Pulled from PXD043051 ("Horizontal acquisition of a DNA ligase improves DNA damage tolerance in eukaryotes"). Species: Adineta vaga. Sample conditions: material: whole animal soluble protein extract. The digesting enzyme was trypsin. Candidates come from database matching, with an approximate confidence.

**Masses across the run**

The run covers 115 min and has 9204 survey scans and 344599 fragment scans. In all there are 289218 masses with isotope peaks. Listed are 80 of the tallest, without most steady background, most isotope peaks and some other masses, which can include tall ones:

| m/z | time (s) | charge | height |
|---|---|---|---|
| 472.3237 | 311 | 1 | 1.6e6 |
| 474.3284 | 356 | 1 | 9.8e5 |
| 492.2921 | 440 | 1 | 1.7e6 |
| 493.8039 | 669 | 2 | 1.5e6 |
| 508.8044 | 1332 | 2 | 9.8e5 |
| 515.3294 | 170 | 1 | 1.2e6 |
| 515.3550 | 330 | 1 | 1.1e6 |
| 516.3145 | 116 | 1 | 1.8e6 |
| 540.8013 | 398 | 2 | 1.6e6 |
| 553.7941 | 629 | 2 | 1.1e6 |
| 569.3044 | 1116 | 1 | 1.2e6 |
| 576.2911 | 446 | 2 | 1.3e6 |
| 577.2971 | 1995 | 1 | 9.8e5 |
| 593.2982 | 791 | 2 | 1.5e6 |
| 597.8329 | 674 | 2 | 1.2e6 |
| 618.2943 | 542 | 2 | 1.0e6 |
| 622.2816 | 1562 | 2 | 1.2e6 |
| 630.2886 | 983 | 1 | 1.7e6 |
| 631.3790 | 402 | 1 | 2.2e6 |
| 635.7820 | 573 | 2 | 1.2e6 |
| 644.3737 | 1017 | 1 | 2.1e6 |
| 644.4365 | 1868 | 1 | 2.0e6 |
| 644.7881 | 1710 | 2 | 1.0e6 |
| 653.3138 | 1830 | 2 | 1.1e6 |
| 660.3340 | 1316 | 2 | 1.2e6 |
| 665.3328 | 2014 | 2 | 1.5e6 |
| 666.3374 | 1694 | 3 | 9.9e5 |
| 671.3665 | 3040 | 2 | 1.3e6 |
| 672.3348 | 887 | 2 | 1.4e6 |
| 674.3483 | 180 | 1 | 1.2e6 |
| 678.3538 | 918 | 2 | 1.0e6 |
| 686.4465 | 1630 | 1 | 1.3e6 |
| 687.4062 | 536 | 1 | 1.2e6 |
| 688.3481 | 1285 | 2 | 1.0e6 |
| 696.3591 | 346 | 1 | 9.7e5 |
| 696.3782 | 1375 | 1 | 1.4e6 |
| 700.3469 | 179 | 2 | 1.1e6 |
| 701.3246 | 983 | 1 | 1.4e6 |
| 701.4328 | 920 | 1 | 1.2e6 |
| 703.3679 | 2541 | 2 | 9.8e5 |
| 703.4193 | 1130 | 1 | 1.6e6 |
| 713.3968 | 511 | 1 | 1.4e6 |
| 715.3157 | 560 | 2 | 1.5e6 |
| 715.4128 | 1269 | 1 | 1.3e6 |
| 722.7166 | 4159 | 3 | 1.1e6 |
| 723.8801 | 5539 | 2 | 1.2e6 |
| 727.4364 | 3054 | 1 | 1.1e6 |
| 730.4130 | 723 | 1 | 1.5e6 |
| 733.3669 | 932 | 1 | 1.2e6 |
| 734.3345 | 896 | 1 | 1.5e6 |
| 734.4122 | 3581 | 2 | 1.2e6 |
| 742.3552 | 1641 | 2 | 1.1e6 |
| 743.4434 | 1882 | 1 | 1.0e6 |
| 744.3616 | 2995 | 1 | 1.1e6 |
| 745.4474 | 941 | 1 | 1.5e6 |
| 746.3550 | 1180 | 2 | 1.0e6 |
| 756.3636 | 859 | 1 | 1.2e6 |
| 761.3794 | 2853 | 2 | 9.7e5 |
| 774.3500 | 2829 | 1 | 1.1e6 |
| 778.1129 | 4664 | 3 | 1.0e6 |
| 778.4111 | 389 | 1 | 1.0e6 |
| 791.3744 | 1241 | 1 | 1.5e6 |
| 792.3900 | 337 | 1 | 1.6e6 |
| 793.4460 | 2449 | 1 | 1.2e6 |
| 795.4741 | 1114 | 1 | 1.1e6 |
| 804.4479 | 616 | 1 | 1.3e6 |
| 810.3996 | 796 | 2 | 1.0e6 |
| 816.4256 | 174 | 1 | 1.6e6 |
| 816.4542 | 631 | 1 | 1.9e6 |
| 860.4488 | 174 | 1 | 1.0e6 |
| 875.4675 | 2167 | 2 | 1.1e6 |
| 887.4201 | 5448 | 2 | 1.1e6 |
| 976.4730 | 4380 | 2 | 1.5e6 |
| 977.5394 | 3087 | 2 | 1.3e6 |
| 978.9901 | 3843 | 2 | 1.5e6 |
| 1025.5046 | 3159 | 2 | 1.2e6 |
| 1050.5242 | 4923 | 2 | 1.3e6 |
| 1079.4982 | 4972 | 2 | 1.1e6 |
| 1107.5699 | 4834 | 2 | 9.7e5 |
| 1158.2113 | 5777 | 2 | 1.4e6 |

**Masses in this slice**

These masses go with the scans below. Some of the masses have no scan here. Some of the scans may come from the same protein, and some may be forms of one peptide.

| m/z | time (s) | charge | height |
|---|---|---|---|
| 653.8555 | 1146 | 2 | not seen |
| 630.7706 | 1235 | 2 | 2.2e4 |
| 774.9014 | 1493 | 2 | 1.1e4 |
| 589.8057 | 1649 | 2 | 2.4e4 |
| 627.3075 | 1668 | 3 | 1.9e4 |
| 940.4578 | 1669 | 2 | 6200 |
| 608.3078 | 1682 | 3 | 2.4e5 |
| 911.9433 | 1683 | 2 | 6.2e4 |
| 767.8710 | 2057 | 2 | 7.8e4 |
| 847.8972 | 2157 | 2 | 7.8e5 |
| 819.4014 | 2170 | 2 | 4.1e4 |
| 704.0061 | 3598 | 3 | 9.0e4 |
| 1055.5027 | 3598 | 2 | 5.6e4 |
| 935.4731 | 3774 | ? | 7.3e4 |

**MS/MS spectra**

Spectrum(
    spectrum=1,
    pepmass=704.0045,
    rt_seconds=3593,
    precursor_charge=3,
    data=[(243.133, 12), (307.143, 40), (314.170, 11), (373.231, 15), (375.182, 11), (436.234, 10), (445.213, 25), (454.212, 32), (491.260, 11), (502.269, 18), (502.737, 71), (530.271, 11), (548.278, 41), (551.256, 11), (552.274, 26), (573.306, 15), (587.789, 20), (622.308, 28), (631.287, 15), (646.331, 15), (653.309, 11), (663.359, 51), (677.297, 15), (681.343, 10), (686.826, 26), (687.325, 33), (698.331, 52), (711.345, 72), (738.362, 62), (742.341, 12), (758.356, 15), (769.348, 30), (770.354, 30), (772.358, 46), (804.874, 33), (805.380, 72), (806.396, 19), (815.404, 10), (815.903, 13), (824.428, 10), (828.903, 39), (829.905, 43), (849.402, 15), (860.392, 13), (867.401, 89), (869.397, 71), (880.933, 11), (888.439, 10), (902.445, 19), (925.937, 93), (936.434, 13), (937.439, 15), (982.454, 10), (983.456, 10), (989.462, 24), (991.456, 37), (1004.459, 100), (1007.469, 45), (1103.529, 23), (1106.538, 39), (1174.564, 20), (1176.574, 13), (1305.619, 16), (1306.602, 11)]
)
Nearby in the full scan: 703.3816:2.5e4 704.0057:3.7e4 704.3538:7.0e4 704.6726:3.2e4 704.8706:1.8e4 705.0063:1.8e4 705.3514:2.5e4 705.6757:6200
Suggested sequence: KMLEAMTMAVHEGNIFC[Carbamidomethyl]K 99%
What each peak is: int(LE) = 243.133, y(2) = 307.143, int(LEA) = 314.170, b(3) = 373.231, int(MLEA) = 445.213, y(3) = 454.212, b(4) = 502.269, y(8)(2+) = 502.737, y(9)(2+) = 552.274, b(5) = 573.306, y(10)(2+) = 587.789, b(11)(2+) = 622.308, y(11)(2+) = 653.309, y(5) = 681.343, b(12)(2+) = 686.826, b(6)-NH3 = 687.325, prec-NH3(3+) = 698.331, y(6) = 738.362, y(13)(2+) = 769.348, b(14)(2+) = 772.358, y(14)(2+) = 804.874, b(7) = 805.380, b(15)(2+) = 828.903, y(7)-H2O = 849.402, y(15)-H2O(2+) = 860.392, y(7) = 867.401, y(15)(2+) = 869.397, b(16)(2+) = 902.445, y(16)(2+) = 925.937, b(8) = 936.434, b(8) iso1 = 937.439, b(17)(2+) = 982.454, b(9)-H2O = 989.462, y(17)(2+) = 991.456, y(8) = 1004.459, b(9) = 1007.469, y(9) = 1103.529, b(10) = 1106.538, y(10) = 1174.564, y(11) = 1305.619

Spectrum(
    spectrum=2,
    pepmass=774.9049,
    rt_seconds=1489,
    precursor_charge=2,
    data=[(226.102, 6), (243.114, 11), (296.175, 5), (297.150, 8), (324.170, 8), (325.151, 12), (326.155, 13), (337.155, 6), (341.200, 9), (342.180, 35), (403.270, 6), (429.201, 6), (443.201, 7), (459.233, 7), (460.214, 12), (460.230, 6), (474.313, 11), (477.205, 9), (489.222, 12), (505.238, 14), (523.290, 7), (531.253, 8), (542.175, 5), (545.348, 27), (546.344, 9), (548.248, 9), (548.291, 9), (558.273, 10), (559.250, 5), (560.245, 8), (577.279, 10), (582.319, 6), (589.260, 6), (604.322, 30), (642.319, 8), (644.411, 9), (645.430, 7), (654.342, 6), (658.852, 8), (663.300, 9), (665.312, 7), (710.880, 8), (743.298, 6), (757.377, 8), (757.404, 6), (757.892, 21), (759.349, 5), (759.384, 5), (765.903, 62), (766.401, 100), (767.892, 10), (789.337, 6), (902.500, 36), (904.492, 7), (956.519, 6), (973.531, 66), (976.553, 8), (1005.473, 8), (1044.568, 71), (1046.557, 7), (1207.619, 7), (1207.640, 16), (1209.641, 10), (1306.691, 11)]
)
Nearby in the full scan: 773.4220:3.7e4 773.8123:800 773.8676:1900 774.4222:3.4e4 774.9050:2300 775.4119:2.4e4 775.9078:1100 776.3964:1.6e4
Suggested sequence: QNVYAAEEVAAAGKK 99%
What each peak is: b(2) = 243.114, b(3)-H2O = 324.170, b(3)-NH3 = 325.151, b(3) = 342.180, y(4) = 403.270, int(AEEV) = 429.201, y(5) = 474.313, b(4) = 505.238, y(6) = 545.348, b(5)-H2O = 558.273, b(5)-NH3 = 559.250, y(12)(2+) = 604.322, y(7) = 644.411, y(14)(2+) = 710.880, b(7)-NH3 = 759.349, prec-H2O(2+) = 765.903, prec-NH3(2+) = 766.401, y(9) = 902.500, y(10)-NH3 = 956.519, y(10) = 973.531, y(11) = 1044.568, y(12) = 1207.640, y(13) = 1306.691

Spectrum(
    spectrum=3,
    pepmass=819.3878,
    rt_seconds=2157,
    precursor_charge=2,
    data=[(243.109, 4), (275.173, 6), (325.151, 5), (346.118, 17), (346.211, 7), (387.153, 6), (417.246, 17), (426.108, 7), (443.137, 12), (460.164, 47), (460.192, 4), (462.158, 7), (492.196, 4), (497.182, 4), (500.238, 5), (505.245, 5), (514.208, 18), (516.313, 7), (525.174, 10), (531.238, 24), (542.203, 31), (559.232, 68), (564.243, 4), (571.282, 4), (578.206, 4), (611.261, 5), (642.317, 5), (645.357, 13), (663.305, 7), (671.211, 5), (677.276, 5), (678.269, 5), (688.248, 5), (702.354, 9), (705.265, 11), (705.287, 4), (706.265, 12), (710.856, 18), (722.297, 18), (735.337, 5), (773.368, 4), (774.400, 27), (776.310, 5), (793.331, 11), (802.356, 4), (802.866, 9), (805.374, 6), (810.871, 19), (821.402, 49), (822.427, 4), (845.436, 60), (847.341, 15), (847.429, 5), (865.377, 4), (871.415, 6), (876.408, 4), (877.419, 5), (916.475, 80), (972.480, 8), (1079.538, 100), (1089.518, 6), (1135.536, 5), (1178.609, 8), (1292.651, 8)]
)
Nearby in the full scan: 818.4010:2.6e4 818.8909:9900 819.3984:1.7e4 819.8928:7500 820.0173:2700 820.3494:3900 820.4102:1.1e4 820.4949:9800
Suggested sequence: CNQNVYAAEEVAAAGK 99%
What each peak is: int(NQ) = 243.109, y(3) = 275.173, b(3) = 346.118, y(4) = 346.211, y(5) = 417.246, b(4)-NH3 = 443.137, b(4) = 460.164, int(QNVY) = 505.245, y(6) = 516.313, a(5) = 531.238, b(5)-NH3 = 542.203, b(5) = 559.232, y(7) = 645.357, b(6)-NH3 = 705.265, y(14)(2+) = 710.856, b(6) = 722.297, y(8) = 774.400, b(7)-NH3 = 776.310, b(7) = 793.331, prec-NH3(2+) = 810.871, y(9) = 845.436, b(8)-NH3 = 847.341, y(10) = 916.475, y(11) = 1079.538, y(12) = 1178.609, y(13) = 1292.651

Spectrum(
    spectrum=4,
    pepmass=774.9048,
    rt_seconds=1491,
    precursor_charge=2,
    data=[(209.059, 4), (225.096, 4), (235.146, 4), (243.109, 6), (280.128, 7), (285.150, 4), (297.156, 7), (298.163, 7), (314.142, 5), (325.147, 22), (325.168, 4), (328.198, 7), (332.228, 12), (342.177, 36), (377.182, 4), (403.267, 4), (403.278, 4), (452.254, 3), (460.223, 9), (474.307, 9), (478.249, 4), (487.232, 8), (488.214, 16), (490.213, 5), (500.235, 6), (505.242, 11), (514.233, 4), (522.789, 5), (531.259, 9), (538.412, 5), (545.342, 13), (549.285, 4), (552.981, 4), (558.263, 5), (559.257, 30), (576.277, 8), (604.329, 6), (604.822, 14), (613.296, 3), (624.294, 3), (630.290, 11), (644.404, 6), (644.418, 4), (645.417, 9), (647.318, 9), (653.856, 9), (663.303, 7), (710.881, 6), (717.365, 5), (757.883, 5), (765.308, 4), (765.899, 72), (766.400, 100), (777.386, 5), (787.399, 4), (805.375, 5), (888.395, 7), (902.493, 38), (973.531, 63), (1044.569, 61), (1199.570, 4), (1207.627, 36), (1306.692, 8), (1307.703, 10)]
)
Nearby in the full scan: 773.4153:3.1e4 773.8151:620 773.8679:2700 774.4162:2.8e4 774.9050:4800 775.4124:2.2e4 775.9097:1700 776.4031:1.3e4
Same precursor as scan 2 and at about the same time. The peaks in common include scan 2's y(7), y(9), y(10), y(11), y(12), y(12)(2+), y(13) and y(14)(2+).
Suggested sequence: QNVYAAEEVAAAGKK 99%
What each peak is: b(2)-H2O = 225.096, b(2) = 243.109, b(3)-NH3 = 325.147, int(AAGK) = 328.198, y(3) = 332.228, b(3) = 342.177, int(NVY) = 377.182, y(4) = 403.267, y(5) = 474.307, b(4)-H2O = 487.232, b(4)-NH3 = 488.214, b(4) = 505.242, y(11)(2+) = 522.789, y(6) = 545.342, b(5)-H2O = 558.263, b(5)-NH3 = 559.257, b(5) = 576.277, y(12)(2+) = 604.329, b(6)-NH3 = 630.290, y(7) = 644.404, b(6) = 647.318, y(13)(2+) = 653.856, y(14)(2+) = 710.881, prec-H2O(2+) = 765.899, prec-NH3(2+) = 766.400, y(9) = 902.493, y(10) = 973.531, y(11) = 1044.569, b(12)-H2O = 1199.570, y(12) = 1207.627, y(13) = 1306.692, y(13) iso1 = 1307.703

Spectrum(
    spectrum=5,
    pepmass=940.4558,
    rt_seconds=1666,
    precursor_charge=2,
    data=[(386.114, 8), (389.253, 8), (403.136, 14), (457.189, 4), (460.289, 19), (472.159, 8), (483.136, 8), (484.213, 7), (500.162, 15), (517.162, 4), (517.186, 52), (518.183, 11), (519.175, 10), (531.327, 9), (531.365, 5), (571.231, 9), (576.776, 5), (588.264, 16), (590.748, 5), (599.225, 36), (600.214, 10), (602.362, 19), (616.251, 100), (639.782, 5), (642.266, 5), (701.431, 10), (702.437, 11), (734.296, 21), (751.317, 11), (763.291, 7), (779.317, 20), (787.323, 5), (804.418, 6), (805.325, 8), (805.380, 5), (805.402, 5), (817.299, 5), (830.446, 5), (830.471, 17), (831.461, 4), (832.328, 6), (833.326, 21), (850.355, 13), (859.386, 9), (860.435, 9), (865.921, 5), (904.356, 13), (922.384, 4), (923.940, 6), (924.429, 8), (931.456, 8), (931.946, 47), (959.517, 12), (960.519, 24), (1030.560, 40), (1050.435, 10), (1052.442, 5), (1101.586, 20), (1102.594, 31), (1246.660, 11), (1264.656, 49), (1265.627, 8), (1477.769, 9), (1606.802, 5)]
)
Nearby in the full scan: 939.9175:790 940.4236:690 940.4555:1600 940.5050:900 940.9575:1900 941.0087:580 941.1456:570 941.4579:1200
Suggested sequence: C[Carbamidomethyl]NQNVYAAEEVAAAGK[Carbamidomethyl]K 65%; else C[Carbamidomethyl]NQNVYAAEEVAAAGKK[Carbamidomethyl] 5%
The fragments leave the site open.
What each peak is (top candidate): b(3)-NH3 = 386.114, y(3) = 389.253, b(3) = 403.136, y(4) = 460.289, b(4)-NH3 = 500.162, b(4) = 517.186, y(5) = 531.327, b(5)-NH3 = 599.225, y(6) = 602.362, b(5) = 616.251, y(7) = 701.431, a(6) = 751.317, b(6) = 779.317, y(8) = 830.471, b(7)-NH3 = 833.326, b(7) = 850.355, y(16)(2+) = 860.435, b(8)-NH3 = 904.356, prec-H2O(2+) = 931.456, prec-NH3(2+) = 931.946, y(9) = 959.517, y(10) = 1030.560, b(9) = 1050.435, y(11) = 1101.586, y(12)-H2O = 1246.660, y(12) = 1264.656, y(14) = 1477.769

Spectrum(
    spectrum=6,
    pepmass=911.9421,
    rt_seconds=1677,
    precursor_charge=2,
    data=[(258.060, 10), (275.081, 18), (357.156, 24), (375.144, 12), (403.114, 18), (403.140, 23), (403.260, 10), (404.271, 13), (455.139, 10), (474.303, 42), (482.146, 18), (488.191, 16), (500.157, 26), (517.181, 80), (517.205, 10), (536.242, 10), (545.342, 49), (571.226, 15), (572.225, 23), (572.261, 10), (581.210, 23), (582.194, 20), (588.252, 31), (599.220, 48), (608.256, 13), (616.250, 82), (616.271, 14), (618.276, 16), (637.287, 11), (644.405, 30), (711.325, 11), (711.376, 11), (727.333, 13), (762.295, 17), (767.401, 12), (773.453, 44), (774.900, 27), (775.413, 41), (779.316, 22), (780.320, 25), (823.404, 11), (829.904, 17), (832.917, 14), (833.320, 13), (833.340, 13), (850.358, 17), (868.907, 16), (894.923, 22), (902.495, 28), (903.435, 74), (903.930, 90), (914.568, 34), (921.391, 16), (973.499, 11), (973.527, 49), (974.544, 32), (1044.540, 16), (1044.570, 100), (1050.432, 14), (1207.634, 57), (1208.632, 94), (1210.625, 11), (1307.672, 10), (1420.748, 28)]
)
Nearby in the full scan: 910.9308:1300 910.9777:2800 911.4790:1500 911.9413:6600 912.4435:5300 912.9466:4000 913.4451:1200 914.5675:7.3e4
Against scan 2, the neutral mass is about 274.07 Da heavier. Recurring here: scan 2's y(5), y(6), y(7), y(9), y(10), y(11) and y(12). Moved by the same mass: that scan's b(2) to 517.181 (b(4) here), b(3) to 616.250 (b(5) here), b(4) to 779.316 (b(6) here).
Suggested sequence: C[Carbamidomethyl]NQNVYAAEEVAAAGKK 99%
What each peak is: b(2) = 275.081, a(3) = 375.144, b(3) = 403.140, y(5) = 474.303, b(4)-NH3 = 500.157, b(4) = 517.181, y(6) = 545.342, a(5) = 588.252, b(5)-NH3 = 599.220, b(5) = 616.250, y(7) = 644.405, b(6)-NH3 = 762.295, y(8) = 773.453, y(15)(2+) = 774.900, b(6) = 779.316, y(16)-NH3(2+) = 823.404, b(7)-NH3 = 833.320, b(7) = 850.358, y(9) = 902.495, prec-NH3(2+) = 903.435, prec-NH3(2+) iso1 = 903.930, b(8) = 921.391, y(10) = 973.527, y(11) = 1044.570, b(9) = 1050.432, y(12) = 1207.634, y(14) = 1420.748

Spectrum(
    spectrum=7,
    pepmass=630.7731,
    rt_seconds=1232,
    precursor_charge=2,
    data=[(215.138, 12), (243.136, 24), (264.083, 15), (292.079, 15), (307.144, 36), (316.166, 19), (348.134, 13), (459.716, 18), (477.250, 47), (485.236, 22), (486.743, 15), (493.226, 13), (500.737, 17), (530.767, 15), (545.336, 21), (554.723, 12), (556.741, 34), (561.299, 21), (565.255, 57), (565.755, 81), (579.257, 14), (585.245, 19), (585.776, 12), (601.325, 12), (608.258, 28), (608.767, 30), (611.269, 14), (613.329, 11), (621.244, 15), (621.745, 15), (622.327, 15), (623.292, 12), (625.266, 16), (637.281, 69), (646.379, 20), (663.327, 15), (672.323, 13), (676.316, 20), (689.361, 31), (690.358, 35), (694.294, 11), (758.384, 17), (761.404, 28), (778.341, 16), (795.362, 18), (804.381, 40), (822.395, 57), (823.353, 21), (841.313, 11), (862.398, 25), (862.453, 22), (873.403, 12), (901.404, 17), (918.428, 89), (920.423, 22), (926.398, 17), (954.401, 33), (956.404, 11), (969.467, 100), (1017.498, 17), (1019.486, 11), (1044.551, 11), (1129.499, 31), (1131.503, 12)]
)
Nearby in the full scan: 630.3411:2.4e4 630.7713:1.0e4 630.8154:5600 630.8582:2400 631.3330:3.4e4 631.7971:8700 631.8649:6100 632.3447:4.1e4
Suggested sequence: MC[Carbamidomethyl]FK[Carbamidomethyl]C[Carbamidomethyl]GLC[Carbamidomethyl]K 90%
What each peak is: a(2) = 264.083, b(2) = 292.079, y(2) = 307.144, y(4) = 477.250, y(7)(2+) = 485.236, int(C[Carbamidomethyl]FK[Carbamidomethyl]) = 493.226, y(8)-NH3(2+) = 556.741, y(8)(2+) = 565.255, y(5) = 637.281, y(6) = 822.395, b(6) = 841.313, b(7) = 954.401, y(7) = 969.467, y(8) = 1129.499

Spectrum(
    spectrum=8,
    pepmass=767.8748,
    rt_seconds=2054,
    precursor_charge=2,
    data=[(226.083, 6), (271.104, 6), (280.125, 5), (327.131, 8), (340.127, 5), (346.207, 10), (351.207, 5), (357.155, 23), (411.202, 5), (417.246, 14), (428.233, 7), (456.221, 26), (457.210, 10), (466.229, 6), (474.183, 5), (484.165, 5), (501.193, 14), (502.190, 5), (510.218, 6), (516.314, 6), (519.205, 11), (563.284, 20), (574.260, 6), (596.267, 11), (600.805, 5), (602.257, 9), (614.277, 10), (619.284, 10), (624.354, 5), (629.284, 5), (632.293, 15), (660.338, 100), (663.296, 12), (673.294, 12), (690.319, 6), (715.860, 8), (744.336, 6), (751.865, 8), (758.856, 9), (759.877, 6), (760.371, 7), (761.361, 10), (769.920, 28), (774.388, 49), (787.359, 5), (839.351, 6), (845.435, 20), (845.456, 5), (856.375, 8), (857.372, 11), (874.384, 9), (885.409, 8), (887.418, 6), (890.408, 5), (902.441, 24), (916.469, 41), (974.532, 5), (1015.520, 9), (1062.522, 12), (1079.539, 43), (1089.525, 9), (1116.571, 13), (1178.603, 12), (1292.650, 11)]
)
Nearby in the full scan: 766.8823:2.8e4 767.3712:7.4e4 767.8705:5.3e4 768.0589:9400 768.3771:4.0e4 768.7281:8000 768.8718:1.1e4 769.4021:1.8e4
Relative to scan 3, this peptide measures about 103.03 Da lighter. Recurring here: that scan's y(5), y(6), y(8), y(9), y(10), y(11), y(12) and y(13). Moved by the same mass: that scan's b(6) to 619.284 (b(5) here), b(7) to 690.319 (b(6) here).
Suggested sequence: NQNVYAAEEVAAAGK 99%
What each peak is: b(2)-NH3 = 226.083, b(3)-NH3 = 340.127, y(4) = 346.207, b(3) = 357.155, y(5) = 417.246, b(4) = 456.221, y(6) = 516.314, b(5)-NH3 = 602.257, b(5) = 619.284, b(6)-NH3 = 673.294, b(6) = 690.319, b(7)-NH3 = 744.336, b(7) = 761.361, y(8) = 774.388, y(9) = 845.435, b(8) = 890.408, y(10) = 916.469, y(11)-NH3 = 1062.522, y(11) = 1079.539, y(12) = 1178.603, y(13) = 1292.650

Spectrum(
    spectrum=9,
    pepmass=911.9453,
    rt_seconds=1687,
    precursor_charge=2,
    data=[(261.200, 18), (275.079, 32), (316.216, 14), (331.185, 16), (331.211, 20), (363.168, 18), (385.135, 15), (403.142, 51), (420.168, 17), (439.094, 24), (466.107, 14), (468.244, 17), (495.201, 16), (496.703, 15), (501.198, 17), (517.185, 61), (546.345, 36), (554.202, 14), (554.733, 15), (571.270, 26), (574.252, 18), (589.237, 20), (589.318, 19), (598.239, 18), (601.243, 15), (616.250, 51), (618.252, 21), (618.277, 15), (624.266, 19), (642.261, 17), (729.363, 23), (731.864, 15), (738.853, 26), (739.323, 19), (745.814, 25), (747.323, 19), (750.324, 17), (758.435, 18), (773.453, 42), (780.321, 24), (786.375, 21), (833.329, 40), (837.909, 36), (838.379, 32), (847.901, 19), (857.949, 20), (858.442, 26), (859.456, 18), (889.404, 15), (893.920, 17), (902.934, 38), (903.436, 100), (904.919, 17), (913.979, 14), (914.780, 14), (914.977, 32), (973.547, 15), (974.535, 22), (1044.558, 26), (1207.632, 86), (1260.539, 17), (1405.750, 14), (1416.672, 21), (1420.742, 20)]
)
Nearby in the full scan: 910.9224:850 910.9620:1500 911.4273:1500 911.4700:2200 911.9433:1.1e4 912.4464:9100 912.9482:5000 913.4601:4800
The same precursor as scan 6 and at about the same time. Shared peaks include scan 6's b(3), b(4), b(5), y(8), y(10), y(11), y(12) and y(14).
Suggested sequence: C[Carbamidomethyl]NQNVYAAEEVAAAGKK 90%
What each peak is: b(2) = 275.079, b(3)-H2O = 385.135, b(3) = 403.142, b(4) = 517.185, b(5)-H2O = 598.239, b(5) = 616.250, y(8) = 773.453, b(7)-NH3 = 833.329, prec-H2O(2+) = 902.934, prec-NH3(2+) = 903.436, y(10) = 973.547, y(11) = 1044.558, y(12) = 1207.632, b(11)-H2O = 1260.539, y(14) = 1420.742

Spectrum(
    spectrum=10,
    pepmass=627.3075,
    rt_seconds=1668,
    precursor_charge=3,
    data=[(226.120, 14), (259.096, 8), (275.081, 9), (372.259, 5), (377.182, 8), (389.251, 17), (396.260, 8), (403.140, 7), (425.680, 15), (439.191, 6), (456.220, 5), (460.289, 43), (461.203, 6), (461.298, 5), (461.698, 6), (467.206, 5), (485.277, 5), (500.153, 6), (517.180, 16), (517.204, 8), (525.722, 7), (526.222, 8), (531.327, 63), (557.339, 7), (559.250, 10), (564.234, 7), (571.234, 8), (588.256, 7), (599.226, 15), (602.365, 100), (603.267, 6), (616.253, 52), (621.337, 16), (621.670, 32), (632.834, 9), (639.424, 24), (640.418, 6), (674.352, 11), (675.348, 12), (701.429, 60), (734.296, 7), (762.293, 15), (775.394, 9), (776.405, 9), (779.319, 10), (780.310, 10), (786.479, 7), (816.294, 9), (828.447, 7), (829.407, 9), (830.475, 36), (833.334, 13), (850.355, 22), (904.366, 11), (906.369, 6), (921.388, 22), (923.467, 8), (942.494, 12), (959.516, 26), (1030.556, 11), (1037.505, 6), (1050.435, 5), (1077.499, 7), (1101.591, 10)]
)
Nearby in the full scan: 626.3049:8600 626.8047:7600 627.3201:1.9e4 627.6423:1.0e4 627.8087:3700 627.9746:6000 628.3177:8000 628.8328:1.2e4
Relative to scan 9, the neutral mass is about 57.02 Da heavier. The peaks in common include that scan's b(2), b(3), b(4) and b(5). Moved by the same mass: scan 9's y(8) to 830.475, y(10) to 1030.556, y(11) to 1101.591.
Suggested sequence: C[Carbamidomethyl]NQNVYAAEEVAAAGK[Carbamidomethyl]K 65%; else C[Carbamidomethyl]NQNVYAAEEVAAAGKK[Carbamidomethyl] 5%
The fragments leave the site open.
What each peak is (top candidate): b(2) = 275.081, int(NVY) = 377.182, y(3) = 389.251, b(3) = 403.140, int(NQNV) = 456.220, y(4) = 460.289, b(4)-NH3 = 500.153, b(4) = 517.180, y(5) = 531.327, a(5) = 588.256, b(5)-NH3 = 599.226, y(6) = 602.365, b(5) = 616.253, y(12)(2+) = 632.834, y(7) = 701.429, b(6)-NH3 = 762.293, b(6) = 779.319, y(8) = 830.475, b(7)-NH3 = 833.334, b(7) = 850.355, b(8)-NH3 = 904.366, b(8) = 921.388, y(9)-NH3 = 942.494, y(9) = 959.516, y(10) = 1030.556, b(9) = 1050.435, y(11) = 1101.591

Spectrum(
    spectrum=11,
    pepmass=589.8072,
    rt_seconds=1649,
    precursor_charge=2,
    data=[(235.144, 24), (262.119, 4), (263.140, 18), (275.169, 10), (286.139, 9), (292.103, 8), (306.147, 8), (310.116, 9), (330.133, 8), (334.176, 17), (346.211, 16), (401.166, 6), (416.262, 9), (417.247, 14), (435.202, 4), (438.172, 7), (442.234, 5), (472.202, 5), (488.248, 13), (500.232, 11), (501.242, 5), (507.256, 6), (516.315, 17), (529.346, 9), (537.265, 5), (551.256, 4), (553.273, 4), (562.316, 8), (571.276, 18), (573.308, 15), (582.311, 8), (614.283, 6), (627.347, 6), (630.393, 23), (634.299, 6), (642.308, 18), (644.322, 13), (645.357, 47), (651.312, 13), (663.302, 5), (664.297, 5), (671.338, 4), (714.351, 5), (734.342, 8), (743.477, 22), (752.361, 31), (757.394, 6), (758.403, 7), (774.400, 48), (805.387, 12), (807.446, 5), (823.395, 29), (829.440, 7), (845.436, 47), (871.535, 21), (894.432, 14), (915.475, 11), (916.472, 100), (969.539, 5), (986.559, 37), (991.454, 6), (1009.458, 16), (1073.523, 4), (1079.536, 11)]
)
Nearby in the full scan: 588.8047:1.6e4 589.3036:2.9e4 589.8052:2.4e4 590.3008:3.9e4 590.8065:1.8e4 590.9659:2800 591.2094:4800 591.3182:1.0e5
Relative to scan 8, the neutral mass is about 356.14 Da lighter. The peaks in common include scan 8's y(4), y(5), y(6), y(8), y(9), y(10) and y(11). Moved by the same mass: scan 8's b(6) to 334.176 (b(3) here).
Suggested sequence: VYAAEEVAAAGK 99%
What each peak is: a(2) = 235.144, b(2) = 263.140, y(3) = 275.169, int(YAA) = 306.147, int(AEE) = 330.133, b(3) = 334.176, y(4) = 346.211, int(AAEE) = 401.166, y(5) = 417.247, y(6) = 516.315, y(7)-H2O = 627.347, y(7) = 645.357, b(6) = 663.302, y(8) = 774.400, y(9) = 845.436, y(10) = 916.472, y(11) = 1079.536

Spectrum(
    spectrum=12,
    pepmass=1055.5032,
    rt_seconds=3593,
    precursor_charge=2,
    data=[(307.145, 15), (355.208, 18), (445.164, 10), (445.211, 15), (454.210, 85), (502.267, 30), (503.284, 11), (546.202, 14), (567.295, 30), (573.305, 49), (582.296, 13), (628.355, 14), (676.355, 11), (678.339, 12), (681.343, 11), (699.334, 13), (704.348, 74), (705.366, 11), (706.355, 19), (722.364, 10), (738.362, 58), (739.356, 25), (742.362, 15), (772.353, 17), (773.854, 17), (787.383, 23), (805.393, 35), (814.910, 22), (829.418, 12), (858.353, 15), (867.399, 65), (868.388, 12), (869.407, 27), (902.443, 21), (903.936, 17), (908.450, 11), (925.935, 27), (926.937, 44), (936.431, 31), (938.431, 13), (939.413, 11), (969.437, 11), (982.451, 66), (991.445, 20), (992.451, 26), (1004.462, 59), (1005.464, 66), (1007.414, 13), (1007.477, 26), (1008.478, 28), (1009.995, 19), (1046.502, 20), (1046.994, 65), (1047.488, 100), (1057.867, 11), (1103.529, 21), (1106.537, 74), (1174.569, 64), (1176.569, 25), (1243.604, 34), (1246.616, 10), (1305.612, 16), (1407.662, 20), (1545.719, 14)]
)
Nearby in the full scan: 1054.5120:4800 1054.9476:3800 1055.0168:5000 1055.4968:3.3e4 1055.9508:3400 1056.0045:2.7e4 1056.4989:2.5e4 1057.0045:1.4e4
The same neutral mass as scan 1, at another charge and at about the same time. Shared peaks include scan 1's y(7), y(8), y(9), y(10), y(11), y(15)(2+), y(16)(2+) and y(17)(2+).
Suggested sequence: KMLEAMTMAVHEGNIFC[Carbamidomethyl]K 99%
What each peak is: y(2) = 307.145, int(MLEA) = 445.211, y(3) = 454.210, b(4) = 502.267, y(4) = 567.295, b(5) = 573.305, a(6) = 676.355, y(5) = 681.343, b(6) = 704.348, y(6) = 738.362, b(14)(2+) = 772.353, b(7)-H2O = 787.383, b(7) = 805.393, y(7) = 867.399, y(15)(2+) = 869.407, b(16)(2+) = 902.443, y(16)(2+) = 925.935, b(8) = 936.431, b(17)(2+) = 982.451, y(17)(2+) = 991.445, y(8) = 1004.462, y(8) iso1 = 1005.464, b(9) = 1007.477, b(9) iso1 = 1008.478, prec-H2O(2+) = 1046.502, prec-NH3(2+) = 1046.994, prec-NH3(2+) iso1 = 1047.488, y(9) = 1103.529, b(10) = 1106.537, y(10) = 1174.569, b(11) = 1243.604, y(11) = 1305.612

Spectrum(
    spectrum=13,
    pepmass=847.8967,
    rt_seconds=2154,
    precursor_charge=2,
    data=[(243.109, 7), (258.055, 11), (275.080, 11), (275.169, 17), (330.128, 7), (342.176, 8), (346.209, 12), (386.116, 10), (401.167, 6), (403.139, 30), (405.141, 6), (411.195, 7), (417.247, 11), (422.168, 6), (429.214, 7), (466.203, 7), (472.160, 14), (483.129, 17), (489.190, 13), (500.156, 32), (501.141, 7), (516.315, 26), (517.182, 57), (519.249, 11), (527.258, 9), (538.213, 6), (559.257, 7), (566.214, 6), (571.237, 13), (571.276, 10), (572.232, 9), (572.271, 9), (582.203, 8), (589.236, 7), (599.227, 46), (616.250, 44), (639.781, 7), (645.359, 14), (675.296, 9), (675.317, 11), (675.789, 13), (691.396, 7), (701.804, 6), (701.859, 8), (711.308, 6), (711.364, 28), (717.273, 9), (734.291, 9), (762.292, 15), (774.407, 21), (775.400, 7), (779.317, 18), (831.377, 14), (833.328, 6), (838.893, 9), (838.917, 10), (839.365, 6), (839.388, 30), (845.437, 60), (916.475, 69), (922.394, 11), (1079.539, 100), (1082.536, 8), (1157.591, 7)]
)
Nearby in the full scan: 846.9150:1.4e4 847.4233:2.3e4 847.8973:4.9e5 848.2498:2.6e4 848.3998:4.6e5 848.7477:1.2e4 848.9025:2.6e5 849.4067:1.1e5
Relative to scan 3, the neutral mass is about 57.02 Da heavier. The peaks in common include scan 3's y(4), y(5), y(6), y(7), y(8), y(9), y(10) and y(11). Moved by the same mass: scan 3's b(3) to 403.139, b(4) to 517.182, b(5) to 616.250, b(6) to 779.317.
Suggested sequence: C[Carbamidomethyl]NQNVYAAEEVAAAGK 99%
What each peak is: int(NQ) = 243.109, b(2)-NH3 = 258.055, b(2) = 275.080, y(3) = 275.169, int(AEE) = 330.128, int(QNV) = 342.176, y(4) = 346.209, b(3)-NH3 = 386.116, int(AAEE) = 401.167, b(3) = 403.139, y(5) = 417.247, a(4) = 489.190, b(4)-NH3 = 500.156, y(6) = 516.315, b(4) = 517.182, b(5)-NH3 = 599.227, b(5) = 616.250, y(7) = 645.359, y(14)-H2O(2+) = 701.859, b(6)-NH3 = 762.292, y(8) = 774.407, b(6) = 779.317, b(7)-NH3 = 833.328, prec-H2O(2+) = 838.893, prec-NH3(2+) = 839.388, y(9) = 845.437, y(10) = 916.475, y(11) = 1079.539

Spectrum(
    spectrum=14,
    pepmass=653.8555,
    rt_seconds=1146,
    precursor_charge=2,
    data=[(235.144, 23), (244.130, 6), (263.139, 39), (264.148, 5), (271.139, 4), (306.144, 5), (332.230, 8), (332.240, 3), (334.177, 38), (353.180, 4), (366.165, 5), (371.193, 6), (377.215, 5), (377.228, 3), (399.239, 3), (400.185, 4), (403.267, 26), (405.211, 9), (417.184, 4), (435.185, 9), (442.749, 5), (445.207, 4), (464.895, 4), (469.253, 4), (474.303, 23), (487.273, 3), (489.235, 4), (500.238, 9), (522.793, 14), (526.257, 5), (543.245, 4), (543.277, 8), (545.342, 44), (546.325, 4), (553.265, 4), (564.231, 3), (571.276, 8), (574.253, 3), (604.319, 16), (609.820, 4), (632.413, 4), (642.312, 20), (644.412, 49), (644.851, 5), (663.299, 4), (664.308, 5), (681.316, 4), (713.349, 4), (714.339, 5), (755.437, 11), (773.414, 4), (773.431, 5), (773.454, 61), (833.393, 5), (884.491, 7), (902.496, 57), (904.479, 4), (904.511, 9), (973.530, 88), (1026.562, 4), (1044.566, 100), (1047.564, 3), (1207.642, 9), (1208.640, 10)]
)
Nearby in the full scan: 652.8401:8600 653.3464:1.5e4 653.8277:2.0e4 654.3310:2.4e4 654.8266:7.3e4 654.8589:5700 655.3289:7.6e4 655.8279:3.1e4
Compared with scan 11, the neutral mass is about 128.10 Da heavier. Shared peaks include that scan's b(2), b(3) and b(6). Shifted by that mass: that scan's y(3) to 403.267 (y(4) here), y(4) to 474.303 (y(5) here), y(5) to 545.342 (y(6) here), y(6) to 644.412 (y(7) here), y(7) to 773.454 (y(8) here).
Suggested sequence: VYAAEEVAAAGKK 99%
What each peak is: a(2) = 235.144, b(2) = 263.139, int(AAAG) = 271.139, int(YAA) = 306.144, y(3) = 332.230, b(3) = 334.177, int(EVAA) = 371.193, y(4) = 403.267, b(4) = 405.211, int(YAAE) = 435.185, y(9)-H2O(2+) = 442.749, y(5) = 474.303, y(10)(2+) = 487.273, y(11)(2+) = 522.793, y(6) = 545.342, y(12)(2+) = 604.319, y(7) = 644.412, prec-H2O(2+) = 644.851, b(6) = 663.299, y(8)-H2O = 755.437, y(8) = 773.454, b(8) = 833.393, y(9)-H2O = 884.491, y(9) = 902.496, y(10) = 973.530, y(11)-H2O = 1026.562, y(11) = 1044.566, y(12) = 1207.642, y(12) iso1 = 1208.640

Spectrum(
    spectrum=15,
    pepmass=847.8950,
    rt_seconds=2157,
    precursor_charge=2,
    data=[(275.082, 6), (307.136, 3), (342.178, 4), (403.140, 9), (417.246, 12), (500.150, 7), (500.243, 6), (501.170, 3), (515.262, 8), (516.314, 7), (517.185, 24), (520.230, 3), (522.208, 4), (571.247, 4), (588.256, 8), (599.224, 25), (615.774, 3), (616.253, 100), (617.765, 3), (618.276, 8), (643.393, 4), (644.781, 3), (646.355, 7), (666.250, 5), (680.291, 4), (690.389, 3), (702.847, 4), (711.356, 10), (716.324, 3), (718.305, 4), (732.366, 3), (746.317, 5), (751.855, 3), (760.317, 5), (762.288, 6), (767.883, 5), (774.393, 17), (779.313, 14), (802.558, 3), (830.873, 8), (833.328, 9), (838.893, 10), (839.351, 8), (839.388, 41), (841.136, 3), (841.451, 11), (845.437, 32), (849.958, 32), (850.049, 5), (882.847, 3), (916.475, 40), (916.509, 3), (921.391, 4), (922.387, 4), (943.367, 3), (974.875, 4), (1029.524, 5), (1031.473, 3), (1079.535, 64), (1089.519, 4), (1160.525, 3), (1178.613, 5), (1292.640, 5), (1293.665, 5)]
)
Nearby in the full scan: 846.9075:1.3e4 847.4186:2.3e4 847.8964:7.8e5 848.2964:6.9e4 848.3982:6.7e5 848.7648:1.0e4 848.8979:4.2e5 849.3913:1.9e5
Same precursor as scan 13 and at about the same time. Recurring here: scan 13's b(5), b(6), y(5), y(6), y(8), y(9), y(10) and y(11).
Suggested sequence: C[Carbamidomethyl]NQNVYAAEEVAAAGK 99%
What each peak is: b(2) = 275.082, int(QNV) = 342.178, b(3) = 403.140, y(5) = 417.246, b(4)-NH3 = 500.150, y(6) = 516.314, b(4) = 517.185, a(5) = 588.256, b(5)-NH3 = 599.224, b(5) = 616.253, b(6)-NH3 = 762.288, y(15)(2+) = 767.883, y(8) = 774.393, b(6) = 779.313, b(7)-NH3 = 833.328, prec-H2O(2+) = 838.893, prec-NH3(2+) = 839.388, y(9) = 845.437, y(10) = 916.475, b(8) = 921.391, b(8) iso1 = 922.387, y(11) = 1079.535, y(12) = 1178.613, y(13) = 1292.640

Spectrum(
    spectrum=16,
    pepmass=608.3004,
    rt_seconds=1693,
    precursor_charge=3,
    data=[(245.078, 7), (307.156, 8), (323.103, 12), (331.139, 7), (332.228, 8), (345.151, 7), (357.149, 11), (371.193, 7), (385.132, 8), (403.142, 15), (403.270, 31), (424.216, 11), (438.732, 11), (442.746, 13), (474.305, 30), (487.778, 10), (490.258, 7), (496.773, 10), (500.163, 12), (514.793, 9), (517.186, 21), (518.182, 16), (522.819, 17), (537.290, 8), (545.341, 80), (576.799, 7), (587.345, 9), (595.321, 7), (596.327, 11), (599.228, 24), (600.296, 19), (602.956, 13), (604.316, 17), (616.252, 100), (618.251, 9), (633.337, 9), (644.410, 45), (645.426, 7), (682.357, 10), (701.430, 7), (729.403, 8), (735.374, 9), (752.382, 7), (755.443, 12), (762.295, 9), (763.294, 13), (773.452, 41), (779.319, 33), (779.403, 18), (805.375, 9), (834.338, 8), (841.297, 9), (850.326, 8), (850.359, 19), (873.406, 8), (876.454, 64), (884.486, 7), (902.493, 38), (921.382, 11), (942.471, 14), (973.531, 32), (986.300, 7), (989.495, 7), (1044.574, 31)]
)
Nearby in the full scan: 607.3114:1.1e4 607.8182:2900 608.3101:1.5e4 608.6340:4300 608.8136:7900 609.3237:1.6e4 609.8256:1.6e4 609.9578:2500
Same neutral mass as scan 9, at another charge and at about the same time. The peaks in common include that scan's b(3), b(4), b(5), y(8), y(10) and y(11).
Suggested sequence: C[Carbamidomethyl]NQNVYAAEEVAAAGKK 99%
What each peak is: y(3) = 332.228, int(EVAA) = 371.193, b(3)-H2O = 385.132, b(3) = 403.142, y(4) = 403.270, y(9)-H2O(2+) = 442.746, y(5) = 474.305, b(4)-NH3 = 500.163, b(4) = 517.186, y(6) = 545.341, y(12)-H2O(2+) = 595.321, b(5)-NH3 = 599.228, y(12)(2+) = 604.316, b(5) = 616.252, y(7) = 644.410, y(8)-H2O = 755.443, b(6)-NH3 = 762.295, y(8) = 773.452, b(6) = 779.319, b(7) = 850.359, y(9)-H2O = 884.486, y(9) = 902.493, b(8) = 921.382, y(10) = 973.531, y(11) = 1044.574

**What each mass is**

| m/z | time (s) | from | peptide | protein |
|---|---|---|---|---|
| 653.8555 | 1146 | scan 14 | VYAAEEVAAAGKK | LIM zinc-binding domain-containing protein (A0A814SZD4) |
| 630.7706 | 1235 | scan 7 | MC[Carbamidomethyl]FK[Carbamidomethyl]C[Carbamidomethyl]GLC[Carbamidomethyl]K | LIM zinc-binding domain-containing protein (A0A814SZD4) |
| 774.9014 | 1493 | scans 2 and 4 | QNVYAAEEVAAAGKK | LIM zinc-binding domain-containing protein (A0A814SZD4) |
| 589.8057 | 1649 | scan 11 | VYAAEEVAAAGK | LIM zinc-binding domain-containing protein (A0A814SZD4) |
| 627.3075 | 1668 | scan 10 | C[Carbamidomethyl]NQNVYAAEEVAAAGK[Carbamidomethyl]K (uncertain) | LIM zinc-binding domain-containing protein (A0A814SZD4), if the peptide is right |
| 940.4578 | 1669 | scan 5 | C[Carbamidomethyl]NQNVYAAEEVAAAGK[Carbamidomethyl]K (uncertain) | LIM zinc-binding domain-containing protein (A0A814SZD4), if the peptide is right |
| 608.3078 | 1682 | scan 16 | C[Carbamidomethyl]NQNVYAAEEVAAAGKK | LIM zinc-binding domain-containing protein (A0A814SZD4) |
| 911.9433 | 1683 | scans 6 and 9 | C[Carbamidomethyl]NQNVYAAEEVAAAGKK | LIM zinc-binding domain-containing protein (A0A814SZD4) |
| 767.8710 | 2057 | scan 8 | NQNVYAAEEVAAAGK | LIM zinc-binding domain-containing protein (A0A814SZD4) |
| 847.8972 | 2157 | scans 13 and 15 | C[Carbamidomethyl]NQNVYAAEEVAAAGK | LIM zinc-binding domain-containing protein (A0A814SZD4) |
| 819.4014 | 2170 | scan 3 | CNQNVYAAEEVAAAGK | LIM zinc-binding domain-containing protein (A0A814SZD4) |
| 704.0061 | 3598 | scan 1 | KMLEAMTMAVHEGNIFC[Carbamidomethyl]K | LIM zinc-binding domain-containing protein (A0A814SZD4) |
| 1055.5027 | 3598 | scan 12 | KMLEAMTMAVHEGNIFC[Carbamidomethyl]K | LIM zinc-binding domain-containing protein (A0A814SZD4) |
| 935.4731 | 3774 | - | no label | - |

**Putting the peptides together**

- Scans 1, 2, 3, 4, 6, 7, 8, 9, 11, 12, 13, 14, 15 and 16: 8 peptides of LIM zinc-binding domain-containing protein (EDS130_LOCUS13310, A0A814SZD4, Adineta ricciae). These scans cover residues 14-30 and 34-60 of its 114 residues. Scans 5 and 10 may belong here too.